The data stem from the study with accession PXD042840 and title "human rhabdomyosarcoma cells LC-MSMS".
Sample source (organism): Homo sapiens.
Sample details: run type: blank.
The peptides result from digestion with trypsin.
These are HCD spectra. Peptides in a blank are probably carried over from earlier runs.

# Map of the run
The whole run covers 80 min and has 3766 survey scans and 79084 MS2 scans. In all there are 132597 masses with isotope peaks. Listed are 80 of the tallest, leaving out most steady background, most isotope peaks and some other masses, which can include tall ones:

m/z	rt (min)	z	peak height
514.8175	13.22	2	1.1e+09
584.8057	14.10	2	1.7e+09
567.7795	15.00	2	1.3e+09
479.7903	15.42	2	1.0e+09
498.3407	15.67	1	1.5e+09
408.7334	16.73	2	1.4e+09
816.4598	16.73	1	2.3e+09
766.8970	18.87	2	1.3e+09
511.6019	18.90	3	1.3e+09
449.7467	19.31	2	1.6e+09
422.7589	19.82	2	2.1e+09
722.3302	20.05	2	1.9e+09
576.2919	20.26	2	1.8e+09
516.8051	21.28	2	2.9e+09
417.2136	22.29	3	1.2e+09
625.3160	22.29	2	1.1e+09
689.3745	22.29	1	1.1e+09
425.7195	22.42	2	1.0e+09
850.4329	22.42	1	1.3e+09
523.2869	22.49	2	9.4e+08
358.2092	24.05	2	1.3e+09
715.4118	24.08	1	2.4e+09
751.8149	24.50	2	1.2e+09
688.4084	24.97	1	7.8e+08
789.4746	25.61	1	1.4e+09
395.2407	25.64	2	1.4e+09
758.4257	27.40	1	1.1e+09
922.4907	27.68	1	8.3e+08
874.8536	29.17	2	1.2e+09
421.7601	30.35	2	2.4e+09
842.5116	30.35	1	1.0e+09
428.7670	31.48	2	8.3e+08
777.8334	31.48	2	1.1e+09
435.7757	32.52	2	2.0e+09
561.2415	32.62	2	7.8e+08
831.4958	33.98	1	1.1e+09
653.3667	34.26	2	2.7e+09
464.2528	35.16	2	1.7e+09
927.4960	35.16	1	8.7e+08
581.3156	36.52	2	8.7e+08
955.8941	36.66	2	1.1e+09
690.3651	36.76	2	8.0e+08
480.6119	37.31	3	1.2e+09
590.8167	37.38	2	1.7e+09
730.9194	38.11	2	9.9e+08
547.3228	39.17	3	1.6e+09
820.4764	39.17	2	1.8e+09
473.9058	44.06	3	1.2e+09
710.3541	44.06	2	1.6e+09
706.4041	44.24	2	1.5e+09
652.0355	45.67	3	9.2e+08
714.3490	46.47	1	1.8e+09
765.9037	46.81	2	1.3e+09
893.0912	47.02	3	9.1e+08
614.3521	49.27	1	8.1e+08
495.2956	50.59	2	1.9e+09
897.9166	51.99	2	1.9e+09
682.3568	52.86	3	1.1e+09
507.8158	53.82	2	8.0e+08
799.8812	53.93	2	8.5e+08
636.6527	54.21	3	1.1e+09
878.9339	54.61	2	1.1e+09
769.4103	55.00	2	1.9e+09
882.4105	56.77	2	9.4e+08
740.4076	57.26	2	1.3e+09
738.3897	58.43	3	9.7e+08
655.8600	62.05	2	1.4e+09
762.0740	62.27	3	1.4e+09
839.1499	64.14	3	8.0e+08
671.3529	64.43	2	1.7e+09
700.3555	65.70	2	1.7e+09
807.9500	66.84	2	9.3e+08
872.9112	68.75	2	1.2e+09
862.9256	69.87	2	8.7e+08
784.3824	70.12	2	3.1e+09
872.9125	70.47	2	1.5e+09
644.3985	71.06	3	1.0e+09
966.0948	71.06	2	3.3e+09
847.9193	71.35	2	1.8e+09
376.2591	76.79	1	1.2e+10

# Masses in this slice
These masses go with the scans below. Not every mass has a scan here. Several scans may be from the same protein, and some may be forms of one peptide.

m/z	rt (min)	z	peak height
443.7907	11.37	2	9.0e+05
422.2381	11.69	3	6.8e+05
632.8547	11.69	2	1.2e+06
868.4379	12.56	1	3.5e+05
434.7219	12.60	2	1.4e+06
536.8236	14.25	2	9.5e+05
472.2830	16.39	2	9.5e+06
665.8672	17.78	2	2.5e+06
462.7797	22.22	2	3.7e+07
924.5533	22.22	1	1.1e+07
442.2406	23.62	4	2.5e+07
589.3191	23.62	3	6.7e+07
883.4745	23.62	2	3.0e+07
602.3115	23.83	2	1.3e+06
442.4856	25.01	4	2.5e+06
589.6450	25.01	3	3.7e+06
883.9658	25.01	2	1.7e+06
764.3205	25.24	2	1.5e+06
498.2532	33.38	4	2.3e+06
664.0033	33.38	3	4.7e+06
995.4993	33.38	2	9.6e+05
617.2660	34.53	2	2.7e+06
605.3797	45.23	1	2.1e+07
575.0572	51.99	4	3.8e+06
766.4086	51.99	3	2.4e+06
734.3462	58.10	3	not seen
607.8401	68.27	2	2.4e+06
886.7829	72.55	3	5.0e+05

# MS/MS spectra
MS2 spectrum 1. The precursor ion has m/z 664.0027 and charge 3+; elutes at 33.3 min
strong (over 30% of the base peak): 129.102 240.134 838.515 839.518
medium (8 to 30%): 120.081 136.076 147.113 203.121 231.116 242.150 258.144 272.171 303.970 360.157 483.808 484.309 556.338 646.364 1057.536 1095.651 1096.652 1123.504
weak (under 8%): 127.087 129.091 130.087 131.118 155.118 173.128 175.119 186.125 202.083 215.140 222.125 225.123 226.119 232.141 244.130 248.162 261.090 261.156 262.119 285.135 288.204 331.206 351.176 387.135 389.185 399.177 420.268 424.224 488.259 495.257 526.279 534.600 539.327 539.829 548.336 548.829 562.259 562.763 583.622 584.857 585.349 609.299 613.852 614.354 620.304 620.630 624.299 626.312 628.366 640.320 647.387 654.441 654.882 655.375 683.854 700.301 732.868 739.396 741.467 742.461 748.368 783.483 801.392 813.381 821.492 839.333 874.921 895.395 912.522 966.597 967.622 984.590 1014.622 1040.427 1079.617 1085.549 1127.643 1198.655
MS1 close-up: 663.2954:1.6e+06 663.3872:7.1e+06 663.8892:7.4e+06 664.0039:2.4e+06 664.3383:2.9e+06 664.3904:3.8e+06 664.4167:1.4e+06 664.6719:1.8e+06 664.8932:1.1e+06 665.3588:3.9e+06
Identified fragments: 147.113 y1; 261.156 y2; 424.224 y3; 495.257 y4; 624.299 y5; 1123.504 y9; 562.259 y9++; 626.312 y10++; 732.868 y12++; 801.392 y13++; 534.600 y13+++; 874.921 y14++; 583.622 y14+++; 242.150 b2; 526.279 b4; 640.320 b5; 739.396 b6; 683.854 b11++; 748.368 b12++; 129.102 y1-H2O; 130.087 y1-NH3; 244.130 y2-NH3; 225.123 b2-NH3; 120.081 imm(F); 136.076 imm(Y); 562.763 y9++ isotope
Rank 1: LQFHNVKPEC(cam)LEAYNK, good
Source protein: Protein NipSnap homolog 2 (NIPSNAP2, O75323)

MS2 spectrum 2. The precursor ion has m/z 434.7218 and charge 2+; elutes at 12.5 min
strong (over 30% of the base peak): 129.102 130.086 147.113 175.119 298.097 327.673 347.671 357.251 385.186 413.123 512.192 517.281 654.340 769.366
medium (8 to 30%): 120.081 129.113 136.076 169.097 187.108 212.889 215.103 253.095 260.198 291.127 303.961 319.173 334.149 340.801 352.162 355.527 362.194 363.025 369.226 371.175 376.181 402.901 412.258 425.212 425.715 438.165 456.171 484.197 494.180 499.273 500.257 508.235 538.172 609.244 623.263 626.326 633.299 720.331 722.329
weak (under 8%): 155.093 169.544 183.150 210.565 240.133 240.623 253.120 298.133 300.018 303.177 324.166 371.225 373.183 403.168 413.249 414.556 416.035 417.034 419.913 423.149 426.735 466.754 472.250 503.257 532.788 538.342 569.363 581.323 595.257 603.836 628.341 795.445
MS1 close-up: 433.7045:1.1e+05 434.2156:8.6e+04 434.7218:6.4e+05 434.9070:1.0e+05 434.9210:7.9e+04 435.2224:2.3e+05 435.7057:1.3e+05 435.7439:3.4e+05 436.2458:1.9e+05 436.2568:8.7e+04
Identified fragments: 147.113 y1; 260.198 y2; 357.251 y3; 517.281 y4; 654.340 y5; 327.673 y5++; 769.366 y6; 385.186 y6++; 215.103 b2; 352.162 b3; 512.192 b4; 609.244 b5; 722.329 b6; 129.102 y1-H2O; 130.086 y1-NH3; 499.273 y4-H2O; 500.257 y4-NH3; 376.181 y6-H2O++; 334.149 b3-H2O; 494.180 b4-H2O; 187.108 a2; 324.166 a3; 484.197 a4; 425.715 prec-H2O++; 253.095 internal-DH; 298.097 internal-HC(cam); 371.175 internal-C(cam)PI; 413.123 internal-DHC(cam); 508.235 internal-HC(cam)PI
Rank 1: VDHC(cam)PIK, firm
Source protein: Peptidyl-prolyl cis-trans isomerase FKBP2 (FKBP2, P26885)

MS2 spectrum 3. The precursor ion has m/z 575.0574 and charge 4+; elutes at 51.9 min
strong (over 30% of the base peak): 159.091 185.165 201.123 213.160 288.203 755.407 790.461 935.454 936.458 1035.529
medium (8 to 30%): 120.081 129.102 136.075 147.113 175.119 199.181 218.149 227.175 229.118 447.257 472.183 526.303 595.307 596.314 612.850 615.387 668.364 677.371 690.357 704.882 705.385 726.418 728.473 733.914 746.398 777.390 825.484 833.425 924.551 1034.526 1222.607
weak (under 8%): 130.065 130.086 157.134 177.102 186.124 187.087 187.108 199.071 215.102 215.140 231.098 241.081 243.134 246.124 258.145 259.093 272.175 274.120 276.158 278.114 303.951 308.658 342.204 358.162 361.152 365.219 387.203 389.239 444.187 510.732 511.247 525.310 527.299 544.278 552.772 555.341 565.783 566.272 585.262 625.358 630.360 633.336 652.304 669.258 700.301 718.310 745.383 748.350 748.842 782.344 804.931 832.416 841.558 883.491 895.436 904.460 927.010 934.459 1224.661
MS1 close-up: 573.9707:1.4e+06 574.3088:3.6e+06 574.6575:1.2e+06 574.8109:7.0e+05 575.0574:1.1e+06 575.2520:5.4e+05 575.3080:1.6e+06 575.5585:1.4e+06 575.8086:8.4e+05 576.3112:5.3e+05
Identified fragments: 147.113 y1; 276.158 y2; 389.239 y3; 526.303 y4; 625.358 y5; 726.418 y6; 825.484 y7; 924.551 y8; 555.341 y10++; 612.850 y11++; 677.371 y12++; 733.914 y13++; 790.461 y14++; 527.299 y14+++; 883.491 y15++; 927.010 y16++; 690.357 y18+++; 229.118 b2; 358.162 b3; 718.310 b6; 129.102 y1-H2O; 130.086 y1-NH3; 258.145 y2-H2O; 668.364 y12-H2O++; 700.301 b6-H2O; 777.390 b14-H2O++; 201.123 a2; 361.152 internal-SSW; 387.203 internal-SWL; 159.091 imm(W)
Rank 1: VEESSWLIEDGKVVTVHLEK, firm
Source protein: Nuclear migration protein nudC (NUDC, Q9Y266)

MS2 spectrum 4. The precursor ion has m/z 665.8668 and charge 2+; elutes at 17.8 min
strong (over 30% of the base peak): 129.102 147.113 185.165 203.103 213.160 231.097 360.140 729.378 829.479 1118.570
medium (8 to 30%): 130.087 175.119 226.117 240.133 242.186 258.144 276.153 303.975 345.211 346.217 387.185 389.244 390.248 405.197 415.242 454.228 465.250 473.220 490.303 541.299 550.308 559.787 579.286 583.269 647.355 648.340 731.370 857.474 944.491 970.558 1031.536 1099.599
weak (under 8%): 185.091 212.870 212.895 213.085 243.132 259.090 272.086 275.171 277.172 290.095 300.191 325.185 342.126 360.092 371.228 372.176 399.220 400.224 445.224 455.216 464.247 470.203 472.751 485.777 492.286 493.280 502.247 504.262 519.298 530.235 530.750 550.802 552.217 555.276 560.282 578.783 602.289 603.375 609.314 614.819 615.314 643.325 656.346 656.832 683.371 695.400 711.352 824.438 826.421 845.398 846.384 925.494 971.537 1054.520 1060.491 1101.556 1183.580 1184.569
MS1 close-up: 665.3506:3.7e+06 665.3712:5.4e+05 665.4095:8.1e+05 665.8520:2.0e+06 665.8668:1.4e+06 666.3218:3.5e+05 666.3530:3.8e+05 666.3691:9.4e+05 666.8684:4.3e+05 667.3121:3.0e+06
Identified fragments: 147.113 y1; 490.303 y4; 603.375 y5; 829.479 y7; 415.242 y7++; 472.751 y8++; 1031.536 y9; 1118.570 y10; 559.787 y10++; 609.314 y11++; 213.160 b2; 300.191 b3; 502.247 b5; 129.102 y1-H2O; 130.087 y1-NH3; 464.247 y8-NH3++; 185.165 a2; 454.228 internal-PEIN; 455.216 internal-DPEI; 555.276 internal-PEINT; 683.371 internal-PEINTK
Rank 1: LVSSDPEINTKK, firm
Source protein: Nuclear migration protein nudC (NUDC, Q9Y266)
Another precursor seems to contribute: TEELKPQVEEK [z=2] - 231.097 b2; 276.153 y2; 360.140 b3; 405.197 y3; 473.220 b4; 504.262 y4; 729.378 y6; 857.474 y7; 925.494 b8; 970.558 y8; 1099.599 y9; 1183.580 b10

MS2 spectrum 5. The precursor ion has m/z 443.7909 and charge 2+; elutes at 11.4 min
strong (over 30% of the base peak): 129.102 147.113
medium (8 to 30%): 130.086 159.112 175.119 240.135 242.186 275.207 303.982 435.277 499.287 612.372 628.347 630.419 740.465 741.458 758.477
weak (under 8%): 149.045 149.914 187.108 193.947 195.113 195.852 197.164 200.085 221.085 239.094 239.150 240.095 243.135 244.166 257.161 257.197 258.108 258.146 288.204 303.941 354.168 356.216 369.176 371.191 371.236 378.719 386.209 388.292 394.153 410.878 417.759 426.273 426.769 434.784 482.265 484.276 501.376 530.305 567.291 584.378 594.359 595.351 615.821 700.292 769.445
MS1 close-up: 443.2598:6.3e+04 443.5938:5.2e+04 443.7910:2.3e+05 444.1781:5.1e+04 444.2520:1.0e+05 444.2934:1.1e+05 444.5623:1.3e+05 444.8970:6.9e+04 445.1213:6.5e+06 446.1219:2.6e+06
Identified fragments: 147.113 y1; 275.207 y2; 388.292 y3; 501.376 y4; 630.419 y5; 758.477 y6; 257.161 b2; 499.287 b4; 612.372 b5; 740.465 b6; 129.102 y1-H2O; 130.086 y1-NH3; 257.197 y2-H2O; 239.150 b2-H2O; 240.135 b2-NH3; 369.176 b3-NH3; 482.265 b4-NH3; 594.359 b5-H2O; 595.351 b5-NH3; 584.378 a5; 434.784 prec-H2O++; 435.277 prec-NH3++; 242.186 internal-LK; 243.135 internal-EI; 258.108 internal-QE; 356.216 internal-EIL; 371.191 internal-QEI; 484.276 internal-QEIL
Rank 1: KQEILKK, firm
Source protein: Nuclear migration protein nudC (NUDC, Q9Y266) (or a close relative)

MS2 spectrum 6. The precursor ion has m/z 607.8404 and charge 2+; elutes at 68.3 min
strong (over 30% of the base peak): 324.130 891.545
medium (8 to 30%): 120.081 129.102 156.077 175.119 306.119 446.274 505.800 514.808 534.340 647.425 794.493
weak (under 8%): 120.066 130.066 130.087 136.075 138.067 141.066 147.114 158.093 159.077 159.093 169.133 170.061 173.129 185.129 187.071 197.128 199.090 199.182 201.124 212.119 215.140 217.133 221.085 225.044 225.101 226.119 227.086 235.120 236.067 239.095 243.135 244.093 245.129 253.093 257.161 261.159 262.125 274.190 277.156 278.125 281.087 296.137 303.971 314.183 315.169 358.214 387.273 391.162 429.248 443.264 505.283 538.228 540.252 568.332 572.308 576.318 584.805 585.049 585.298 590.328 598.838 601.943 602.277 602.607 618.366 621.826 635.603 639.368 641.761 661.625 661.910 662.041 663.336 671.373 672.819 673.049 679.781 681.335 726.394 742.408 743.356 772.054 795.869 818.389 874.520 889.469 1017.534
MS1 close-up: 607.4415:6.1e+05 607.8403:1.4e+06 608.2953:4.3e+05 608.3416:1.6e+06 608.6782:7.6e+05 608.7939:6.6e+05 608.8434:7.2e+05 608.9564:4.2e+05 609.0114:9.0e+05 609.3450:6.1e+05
Identified fragments: 175.119 y1; 387.273 y3; 534.340 y4; 647.425 y5; 794.493 y6; 891.545 y7; 446.274 y7++; 514.808 y8++; 187.071 b2; 324.130 b3; 681.335 b6; 158.093 y1-NH3; 874.520 y7-NH3; 306.119 b3-H2O; 159.077 a2; 296.137 a3; 598.838 prec-H2O++; 217.133 internal-PF-CO; 235.120 internal-HP; 245.129 internal-PF; 253.093 internal-DH; 261.159 internal-FL; 358.214 internal-PFL; 505.283 internal-PFLF; 120.081 imm(F)
Rank 1: ADHPFLFVIR, firm
Source protein: Serpin B7 (SERPINB7, O75635)

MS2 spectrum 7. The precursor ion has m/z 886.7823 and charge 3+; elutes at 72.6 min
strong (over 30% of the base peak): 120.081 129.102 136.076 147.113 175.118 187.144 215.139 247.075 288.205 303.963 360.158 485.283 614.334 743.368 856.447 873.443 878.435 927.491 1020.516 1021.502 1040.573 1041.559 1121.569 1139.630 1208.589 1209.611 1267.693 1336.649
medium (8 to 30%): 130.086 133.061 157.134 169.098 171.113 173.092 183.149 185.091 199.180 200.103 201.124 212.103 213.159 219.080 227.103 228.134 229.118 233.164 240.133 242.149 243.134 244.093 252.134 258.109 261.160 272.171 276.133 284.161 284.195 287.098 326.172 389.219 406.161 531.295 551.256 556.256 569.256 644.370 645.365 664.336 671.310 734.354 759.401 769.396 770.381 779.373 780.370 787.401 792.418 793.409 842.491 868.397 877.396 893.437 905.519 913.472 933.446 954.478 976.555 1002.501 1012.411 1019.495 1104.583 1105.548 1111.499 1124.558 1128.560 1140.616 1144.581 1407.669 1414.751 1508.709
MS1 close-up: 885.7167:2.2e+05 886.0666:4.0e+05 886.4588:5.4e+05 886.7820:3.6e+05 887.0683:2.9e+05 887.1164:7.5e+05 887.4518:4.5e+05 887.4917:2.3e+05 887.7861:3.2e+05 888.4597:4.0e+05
Identified fragments: 175.118 y1; 288.205 y2; 531.295 y4; 644.370 y5; 759.401 y6; 873.443 y7; 1020.516 y8; 1121.569 y9; 1208.589 y10; 1336.649 y11; 1407.669 y12; 1508.709 y13; 787.401 b8; 1002.501 y8-H2O; 671.310 b7-NH3; 769.396 b8-H2O; 770.381 b8-NH3; 933.446 b9-NH3; 1019.495 b10-H2O; 276.133 internal-GFA; 284.195 internal-ALV; 389.219 internal-GFAL; 120.081 imm(F); 136.076 imm(Y)
Rank 1: NGQGFALVYSITAQSTFNDLQDLR, firm
Source protein: Ras-related protein Rap-1b (RAP1B, P61224) (or a close relative)

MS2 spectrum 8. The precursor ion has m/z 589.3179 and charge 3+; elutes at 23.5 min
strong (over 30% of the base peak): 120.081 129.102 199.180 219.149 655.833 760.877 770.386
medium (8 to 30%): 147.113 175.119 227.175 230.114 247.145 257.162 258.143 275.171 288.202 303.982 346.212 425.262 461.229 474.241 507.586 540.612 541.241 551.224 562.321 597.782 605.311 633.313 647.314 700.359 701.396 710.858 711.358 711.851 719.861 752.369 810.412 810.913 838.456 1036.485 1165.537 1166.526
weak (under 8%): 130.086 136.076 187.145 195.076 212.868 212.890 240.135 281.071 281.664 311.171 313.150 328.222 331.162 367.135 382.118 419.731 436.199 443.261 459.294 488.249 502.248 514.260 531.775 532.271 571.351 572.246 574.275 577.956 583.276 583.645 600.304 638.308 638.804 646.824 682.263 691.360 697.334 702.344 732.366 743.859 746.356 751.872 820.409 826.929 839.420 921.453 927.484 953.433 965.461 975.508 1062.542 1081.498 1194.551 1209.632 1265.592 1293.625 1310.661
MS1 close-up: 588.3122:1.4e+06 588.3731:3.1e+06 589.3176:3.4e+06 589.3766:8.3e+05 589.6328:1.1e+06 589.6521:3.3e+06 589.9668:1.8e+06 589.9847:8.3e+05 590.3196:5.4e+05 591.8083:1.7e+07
Identified fragments: 147.113 y1; 275.171 y2; 346.212 y3; 459.294 y4; 701.396 y6; 838.456 y7; 419.731 y7++; 975.508 y8; 1062.542 y9; 531.775 y9++; 605.311 y10++; 1310.661 y11; 655.833 y11++; 719.861 y12++; 770.386 y13++; 826.929 y14++; 227.175 b2; 328.222 b3; 810.412 b14++; 129.102 y1-H2O; 130.086 y1-NH3; 257.162 y2-H2O; 258.143 y2-NH3; 1293.625 y11-NH3; 646.824 y11-H2O++; 647.314 y11-NH3++; 711.358 y12-NH3++; 199.180 a2; 583.645 prec-NH3+++; 230.114 internal-TQ; 313.150 internal-TQT-H2O; 331.162 internal-TQT; 120.081 imm(F); 810.913 b14++ isotope
Rank 1: LITQTFSHHNQLAQK, firm
Source protein: Nuclear migration protein nudC (NUDC, Q9Y266)

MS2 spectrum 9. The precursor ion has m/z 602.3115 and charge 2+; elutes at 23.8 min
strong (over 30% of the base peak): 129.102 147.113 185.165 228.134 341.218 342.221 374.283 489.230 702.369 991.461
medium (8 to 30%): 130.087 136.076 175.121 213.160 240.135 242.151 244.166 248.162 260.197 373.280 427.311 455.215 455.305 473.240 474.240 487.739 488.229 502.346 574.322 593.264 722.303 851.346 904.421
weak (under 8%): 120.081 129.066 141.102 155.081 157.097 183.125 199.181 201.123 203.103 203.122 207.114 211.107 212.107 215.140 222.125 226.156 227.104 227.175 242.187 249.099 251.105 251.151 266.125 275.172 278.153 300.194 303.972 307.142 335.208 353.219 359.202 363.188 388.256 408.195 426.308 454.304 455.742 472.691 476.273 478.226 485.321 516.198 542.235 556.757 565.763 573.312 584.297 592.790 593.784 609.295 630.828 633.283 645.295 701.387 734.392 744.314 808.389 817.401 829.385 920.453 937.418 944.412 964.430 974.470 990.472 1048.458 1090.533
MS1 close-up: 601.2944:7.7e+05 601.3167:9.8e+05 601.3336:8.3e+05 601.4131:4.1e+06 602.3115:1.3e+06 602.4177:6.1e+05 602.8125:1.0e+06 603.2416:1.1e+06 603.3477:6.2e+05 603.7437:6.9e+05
Against scan 4, the neutral mass is about 127.11 Da lighter. Recurring here: scan 4's b2, b3 and y1. Moved by the same mass: that scan's y4 to 363.188 (y3 here), y5 to 476.273 (y4 here), y7 to 702.369 (y6 here), y9 to 904.421 (y8 here), y10 to 991.461 (y9 here).
Identified fragments: 147.113 y1; 248.162 y2; 363.188 y3; 476.273 y4; 702.369 y6; 817.401 y7; 904.421 y8; 991.461 y9; 1090.533 y10; 213.160 b2; 300.194 b3; 129.102 y1-H2O; 130.087 y1-NH3; 185.165 a2; 455.215 internal-DPEI
Rank 1: LVSSDPEIN(deam)TK, firm
Source protein: Nuclear migration protein nudC (NUDC, Q9Y266)

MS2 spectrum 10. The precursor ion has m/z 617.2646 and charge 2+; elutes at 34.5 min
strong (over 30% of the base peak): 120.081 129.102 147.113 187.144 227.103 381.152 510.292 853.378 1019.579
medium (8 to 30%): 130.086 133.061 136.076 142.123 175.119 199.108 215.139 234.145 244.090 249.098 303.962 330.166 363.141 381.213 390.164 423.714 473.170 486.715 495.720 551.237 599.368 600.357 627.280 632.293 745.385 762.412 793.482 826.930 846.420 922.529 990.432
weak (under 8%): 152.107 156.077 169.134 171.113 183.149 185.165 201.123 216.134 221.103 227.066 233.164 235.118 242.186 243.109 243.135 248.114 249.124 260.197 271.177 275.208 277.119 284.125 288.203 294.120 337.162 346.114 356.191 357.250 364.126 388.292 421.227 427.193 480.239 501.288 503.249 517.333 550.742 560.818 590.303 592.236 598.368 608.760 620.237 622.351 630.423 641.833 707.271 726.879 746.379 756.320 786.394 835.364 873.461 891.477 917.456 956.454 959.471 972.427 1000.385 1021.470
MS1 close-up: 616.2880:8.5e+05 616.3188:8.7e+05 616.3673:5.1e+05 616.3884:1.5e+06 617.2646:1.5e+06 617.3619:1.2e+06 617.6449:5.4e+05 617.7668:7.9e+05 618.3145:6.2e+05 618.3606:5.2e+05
Identified fragments: 147.113 y1; 234.145 y2; 381.213 y3; 627.280 y5; 756.320 y6; 853.378 y7; 427.193 y7++; 990.432 y8; 495.720 y8++; 244.090 b2; 381.152 b3; 1000.385 b8; 129.102 y1-H2O; 130.086 y1-NH3; 216.134 y2-H2O; 835.364 y7-H2O; 972.427 y8-H2O; 486.715 y8-H2O++; 550.742 y9-H2O++; 551.237 y9-NH3++; 227.066 b2-NH3; 363.141 b3-H2O; 364.126 b3-NH3; 473.170 internal-PEMD; 620.237 internal-PEMDF; 707.271 internal-PEMDFS; 120.081 imm(F)
Rank 1: DQHPEMDFSK, firm
Source protein: Nuclear migration protein nudC (NUDC, Q9Y266)

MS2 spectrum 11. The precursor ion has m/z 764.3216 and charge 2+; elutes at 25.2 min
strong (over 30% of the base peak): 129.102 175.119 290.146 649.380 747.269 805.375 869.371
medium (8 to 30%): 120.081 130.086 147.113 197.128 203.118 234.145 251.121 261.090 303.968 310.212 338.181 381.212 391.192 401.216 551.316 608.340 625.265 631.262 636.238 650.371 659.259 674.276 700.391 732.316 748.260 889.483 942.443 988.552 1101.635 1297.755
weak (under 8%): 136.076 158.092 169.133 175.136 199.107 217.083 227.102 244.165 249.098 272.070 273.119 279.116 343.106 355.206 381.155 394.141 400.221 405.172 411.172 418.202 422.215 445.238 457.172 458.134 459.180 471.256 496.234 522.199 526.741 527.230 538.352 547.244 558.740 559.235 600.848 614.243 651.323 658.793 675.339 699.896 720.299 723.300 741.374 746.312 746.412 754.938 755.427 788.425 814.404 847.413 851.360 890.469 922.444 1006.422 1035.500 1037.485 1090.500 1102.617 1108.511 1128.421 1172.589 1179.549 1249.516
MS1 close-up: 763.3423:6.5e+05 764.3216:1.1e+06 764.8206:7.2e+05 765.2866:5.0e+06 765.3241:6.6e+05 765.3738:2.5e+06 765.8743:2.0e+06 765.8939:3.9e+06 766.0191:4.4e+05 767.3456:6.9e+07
Against scan 10, this peptide measures about 294.11 Da heavier. Shared peaks include that scan's y1, y2 and y3.
Identified fragments: 147.113 y1; 234.145 y2; 381.212 y3; 496.234 y4; 869.371 y7; 1006.422 y8; 1249.516 y10; 625.265 y10++; 279.116 b2; 394.141 b3; 522.199 b4; 659.259 b5; 129.102 y1-H2O; 130.086 y1-NH3; 805.375 y7-CH4SO; 851.360 y7-H2O; 558.740 y9-H2O++; 559.235 y9-NH3++; 251.121 a2; 631.262 a5; 732.316 prec-CH4SO++; 120.081 imm(F)
Rank 1: FMDQHPEM(ox)DFSK, firm
Source protein: Nuclear migration protein nudC (NUDC, Q9Y266)

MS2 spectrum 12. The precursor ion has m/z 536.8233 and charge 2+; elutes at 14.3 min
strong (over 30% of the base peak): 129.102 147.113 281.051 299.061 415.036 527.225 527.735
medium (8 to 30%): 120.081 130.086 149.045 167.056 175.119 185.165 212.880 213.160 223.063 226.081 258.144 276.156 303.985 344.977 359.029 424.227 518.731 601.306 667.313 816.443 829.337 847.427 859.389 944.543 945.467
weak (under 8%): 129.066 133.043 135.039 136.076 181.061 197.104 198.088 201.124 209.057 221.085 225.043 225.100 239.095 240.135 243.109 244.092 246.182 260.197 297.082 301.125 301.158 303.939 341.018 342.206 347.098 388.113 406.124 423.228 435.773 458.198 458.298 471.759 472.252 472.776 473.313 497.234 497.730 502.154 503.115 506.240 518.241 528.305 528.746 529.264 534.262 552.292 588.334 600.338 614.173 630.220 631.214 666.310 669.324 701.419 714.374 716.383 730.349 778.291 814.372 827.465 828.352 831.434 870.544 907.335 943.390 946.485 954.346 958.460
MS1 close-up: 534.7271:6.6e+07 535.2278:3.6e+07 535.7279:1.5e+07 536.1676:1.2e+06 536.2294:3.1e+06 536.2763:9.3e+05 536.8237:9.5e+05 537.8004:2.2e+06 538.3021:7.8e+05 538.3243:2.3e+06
Identified fragments: 147.113 y1; 246.182 y2; 473.313 y4; 588.334 y5; 701.419 y6; 816.443 y7; 944.543 y8; 472.776 y8++; 600.338 b5; 714.374 b6; 827.465 b7; 129.102 y1-H2O; 130.086 y1-NH3; 528.305 prec-NH3++
Rank 1: KKDIN(deam)NIVK, good
Source protein: COP9 signalosome complex subunit 7b (COPS7B, Q9H9Q2)

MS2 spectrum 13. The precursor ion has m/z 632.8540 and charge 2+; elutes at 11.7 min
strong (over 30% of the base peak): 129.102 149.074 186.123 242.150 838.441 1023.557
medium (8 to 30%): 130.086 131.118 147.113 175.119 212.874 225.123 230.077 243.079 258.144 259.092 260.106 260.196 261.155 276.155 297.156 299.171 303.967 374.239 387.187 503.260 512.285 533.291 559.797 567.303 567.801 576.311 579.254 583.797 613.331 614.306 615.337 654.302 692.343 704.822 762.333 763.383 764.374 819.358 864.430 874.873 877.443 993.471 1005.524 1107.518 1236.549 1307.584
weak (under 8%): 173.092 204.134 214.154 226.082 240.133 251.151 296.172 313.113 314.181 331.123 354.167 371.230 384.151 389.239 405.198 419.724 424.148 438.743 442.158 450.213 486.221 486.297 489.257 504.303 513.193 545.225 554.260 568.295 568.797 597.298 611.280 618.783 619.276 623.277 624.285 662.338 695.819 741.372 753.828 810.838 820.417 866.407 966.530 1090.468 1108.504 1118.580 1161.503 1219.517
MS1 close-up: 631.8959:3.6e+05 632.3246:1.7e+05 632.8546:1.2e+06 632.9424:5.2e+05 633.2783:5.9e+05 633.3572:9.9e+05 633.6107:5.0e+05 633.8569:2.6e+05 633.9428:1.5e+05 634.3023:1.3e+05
Identified fragments: 147.113 y1; 260.196 y2; 389.239 y3; 613.331 y5; 838.441 y7; 419.724 y7++; 966.530 y8; 1023.557 y9; 512.285 y9++; 576.311 y10++; 242.150 b2; 299.171 b3; 438.743 b8++; 503.260 b9++; 559.797 b10++; 129.102 y1-H2O; 130.086 y1-NH3; 371.230 y3-H2O; 567.303 y10-H2O++; 567.801 y10-NH3++; 225.123 b2-NH3; 214.154 a2; 314.181 internal-QGK; 579.254 internal-PQSHE
Rank 1: LQGKPQSHELK, firm
Source protein: NudC domain-containing protein 3 (NUDCD3, Q8IVD9)

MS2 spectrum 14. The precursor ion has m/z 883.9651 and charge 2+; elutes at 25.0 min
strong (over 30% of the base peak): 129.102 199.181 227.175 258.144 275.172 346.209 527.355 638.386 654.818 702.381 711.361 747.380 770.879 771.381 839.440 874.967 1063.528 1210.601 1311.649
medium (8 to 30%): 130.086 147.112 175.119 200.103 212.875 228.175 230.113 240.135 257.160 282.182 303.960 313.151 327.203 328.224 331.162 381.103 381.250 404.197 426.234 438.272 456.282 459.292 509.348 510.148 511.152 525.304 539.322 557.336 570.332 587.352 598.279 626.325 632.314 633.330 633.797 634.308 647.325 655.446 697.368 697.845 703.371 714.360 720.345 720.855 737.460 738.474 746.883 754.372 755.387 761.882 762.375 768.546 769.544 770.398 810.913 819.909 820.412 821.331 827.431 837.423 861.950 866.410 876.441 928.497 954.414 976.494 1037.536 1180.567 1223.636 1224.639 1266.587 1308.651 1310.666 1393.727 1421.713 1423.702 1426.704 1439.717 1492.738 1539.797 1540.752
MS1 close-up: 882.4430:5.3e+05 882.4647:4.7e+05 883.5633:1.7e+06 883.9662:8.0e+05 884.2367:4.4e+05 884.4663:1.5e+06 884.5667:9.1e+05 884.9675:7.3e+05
Compared with scan 8, this peptide measures about 0.98 Da heavier. Shared peaks include that scan's b2, b3, y1, y2, y3 and y4. Moved by the same mass, divided by the ion's charge: that scan's b14++ to 810.913, y6 to 702.381, y7 to 839.440, y8 to 976.494, y9 to 1063.528.
Identified fragments: 147.112 y1; 275.172 y2; 346.209 y3; 459.292 y4; 587.352 y5; 702.381 y6; 839.440 y7; 976.494 y8; 1063.528 y9; 1210.601 y10; 1311.649 y11; 1439.717 y12; 720.345 y12++; 1540.752 y13; 770.879 y13++; 827.431 y14++; 227.175 b2; 328.224 b3; 456.282 b4; 557.336 b5; 928.497 b8; 1180.567 b10; 1308.651 b11; 654.818 b11++; 1421.713 b12; 711.361 b12++; 1492.738 b13; 746.883 b13++; 810.913 b14++; 129.102 y1-H2O; 130.086 y1-NH3; 257.160 y2-H2O; 258.144 y2-NH3; 570.332 y5-NH3; 647.325 y11-H2O++; 761.882 y13-H2O++; 762.375 y13-NH3++; 438.272 b4-H2O; 539.322 b5-H2O; 199.181 a2; 1393.727 a12; 874.967 prec-H2O++; 200.103 internal-AQ; 230.113 internal-TQ; 313.151 internal-TQT-H2O; 331.162 internal-TQT; 747.380 b13++ isotope; 771.381 y13++ isotope
Rank 1: LITQTFSHHN(deam)QLAQK, firm
Source protein: Nuclear migration protein nudC (NUDC, Q9Y266)

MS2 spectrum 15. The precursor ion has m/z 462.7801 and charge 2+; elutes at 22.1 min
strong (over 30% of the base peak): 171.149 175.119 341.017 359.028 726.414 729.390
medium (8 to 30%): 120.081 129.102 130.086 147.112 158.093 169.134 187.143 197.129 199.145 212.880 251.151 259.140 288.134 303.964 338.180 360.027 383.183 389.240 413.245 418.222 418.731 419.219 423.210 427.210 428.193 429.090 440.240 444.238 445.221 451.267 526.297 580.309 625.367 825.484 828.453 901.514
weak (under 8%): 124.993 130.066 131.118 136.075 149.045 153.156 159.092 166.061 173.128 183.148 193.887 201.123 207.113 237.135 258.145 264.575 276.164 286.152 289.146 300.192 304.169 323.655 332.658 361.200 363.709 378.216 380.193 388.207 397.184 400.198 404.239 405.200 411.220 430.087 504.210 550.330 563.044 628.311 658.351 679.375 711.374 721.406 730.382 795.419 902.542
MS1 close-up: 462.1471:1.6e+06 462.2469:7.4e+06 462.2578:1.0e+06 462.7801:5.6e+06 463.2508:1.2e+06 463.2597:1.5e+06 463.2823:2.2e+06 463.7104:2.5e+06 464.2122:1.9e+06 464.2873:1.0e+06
Relative to scan 3, the neutral mass is about 1372.65 Da lighter. The peaks in common include that scan's y1, y3, y4, y5, y6 and y7.
Identified fragments: 147.112 y1; 389.240 y3; 526.297 y4; 625.367 y5; 726.414 y6; 363.709 y6++; 825.484 y7; 413.245 y7++; 199.145 b2; 300.192 b3; 129.102 y1-H2O; 130.086 y1-NH3; 258.145 y2-H2O; 404.239 y7-H2O++; 171.149 a2; 338.180 internal-TVH; 380.193 internal-HLE; 451.267 internal-TVHL
Rank 1: VVTVHLEK, firm
Source protein: Nuclear migration protein nudC (NUDC, Q9Y266)

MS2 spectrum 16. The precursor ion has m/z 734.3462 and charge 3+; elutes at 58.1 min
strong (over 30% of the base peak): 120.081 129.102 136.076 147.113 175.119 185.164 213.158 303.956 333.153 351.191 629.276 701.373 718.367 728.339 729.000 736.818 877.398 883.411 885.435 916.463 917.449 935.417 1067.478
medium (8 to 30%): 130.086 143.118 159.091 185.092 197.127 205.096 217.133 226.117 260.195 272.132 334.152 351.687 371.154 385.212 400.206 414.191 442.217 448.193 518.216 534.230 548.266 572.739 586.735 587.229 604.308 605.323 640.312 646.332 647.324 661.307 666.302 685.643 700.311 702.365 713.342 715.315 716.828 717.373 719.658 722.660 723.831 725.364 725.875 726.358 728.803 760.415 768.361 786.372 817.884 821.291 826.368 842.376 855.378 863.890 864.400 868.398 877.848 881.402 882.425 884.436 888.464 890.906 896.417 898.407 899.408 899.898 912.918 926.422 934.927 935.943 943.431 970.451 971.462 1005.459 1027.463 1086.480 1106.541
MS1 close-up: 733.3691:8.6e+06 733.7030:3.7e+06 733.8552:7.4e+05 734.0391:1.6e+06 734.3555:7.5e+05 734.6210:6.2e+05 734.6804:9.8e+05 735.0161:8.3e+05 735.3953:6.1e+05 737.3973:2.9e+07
Identified fragments: 175.119 y1; 604.308 y5; 701.373 y6; 351.191 y6++; 916.463 y9; 863.890 y17++; 899.408 y18++; 934.927 y19++; 1027.463 y21++; 205.096 b2; 333.153 b3; 272.132 y2-NH3; 855.378 y17-NH3++; 890.906 y18-NH3++; 926.422 y19-NH3++; 728.339 prec-H2O+++; 120.081 imm(F)
Rank 1: FGQAATMEGIGAIGGTPPAFNR and a calcium ion in place of two protons (+37.947 Da), position not fixed by the fragments, tentative
Source protein: Non-POU domain-containing octamer-binding protein (NONO, Q15233), if the peptide is right

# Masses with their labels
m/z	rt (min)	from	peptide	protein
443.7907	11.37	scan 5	KQEILKK	NUDC (or a close relative)
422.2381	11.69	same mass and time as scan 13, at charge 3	LQGKPQSHELK	NUDCD3
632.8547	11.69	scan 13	LQGKPQSHELK	NUDCD3
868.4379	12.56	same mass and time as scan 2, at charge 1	VDHC(cam)PIK	FKBP2
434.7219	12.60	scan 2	VDHC(cam)PIK	FKBP2
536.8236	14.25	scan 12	KKDIN(deam)NIVK	COPS7B
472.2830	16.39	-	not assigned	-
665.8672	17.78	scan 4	LVSSDPEINTKK	NUDC
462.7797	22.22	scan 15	VVTVHLEK	NUDC
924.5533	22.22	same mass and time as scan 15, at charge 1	VVTVHLEK	NUDC
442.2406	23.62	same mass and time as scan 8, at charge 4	LITQTFSHHNQLAQK	NUDC
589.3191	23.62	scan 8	LITQTFSHHNQLAQK	NUDC
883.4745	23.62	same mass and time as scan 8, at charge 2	LITQTFSHHNQLAQK	NUDC
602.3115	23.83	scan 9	LVSSDPEIN(deam)TK	NUDC
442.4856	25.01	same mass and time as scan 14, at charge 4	LITQTFSHHN(deam)QLAQK	NUDC
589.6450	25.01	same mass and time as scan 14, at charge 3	LITQTFSHHN(deam)QLAQK	NUDC
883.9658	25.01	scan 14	LITQTFSHHN(deam)QLAQK	NUDC
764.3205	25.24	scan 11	FMDQHPEM(ox)DFSK	NUDC
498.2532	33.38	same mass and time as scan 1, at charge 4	LQFHNVKPEC(cam)LEAYNK	NIPSNAP2
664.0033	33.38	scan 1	LQFHNVKPEC(cam)LEAYNK	NIPSNAP2
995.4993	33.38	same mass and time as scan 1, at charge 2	LQFHNVKPEC(cam)LEAYNK	NIPSNAP2
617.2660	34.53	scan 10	DQHPEMDFSK	NUDC
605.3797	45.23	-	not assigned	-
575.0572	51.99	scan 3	VEESSWLIEDGKVVTVHLEK	NUDC
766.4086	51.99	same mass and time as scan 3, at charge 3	VEESSWLIEDGKVVTVHLEK	NUDC
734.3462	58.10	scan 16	FGQAATMEGIGAIGGTPPAFNR and a calcium ion in place of two protons (+37.947 Da), position not fixed by the fragments (only a guess)	NONO, if the peptide is right
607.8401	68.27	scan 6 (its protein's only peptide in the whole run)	ADHPFLFVIR	SERPINB7 (rests on one peptide)
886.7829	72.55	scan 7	NGQGFALVYSITAQSTFNDLQDLR	RAP1B (or a close relative)

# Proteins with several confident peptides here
- Scans 3, 4, 5, 8, 9, 10, 11, 14 and 15: 8 peptides of Nuclear migration protein nudC (NUDC, Q9Y266). These scans cover residues 54-68, 228-247, 257-268 and 309-327 of its 331 residues. 1 of the peptides could also come from a close relative.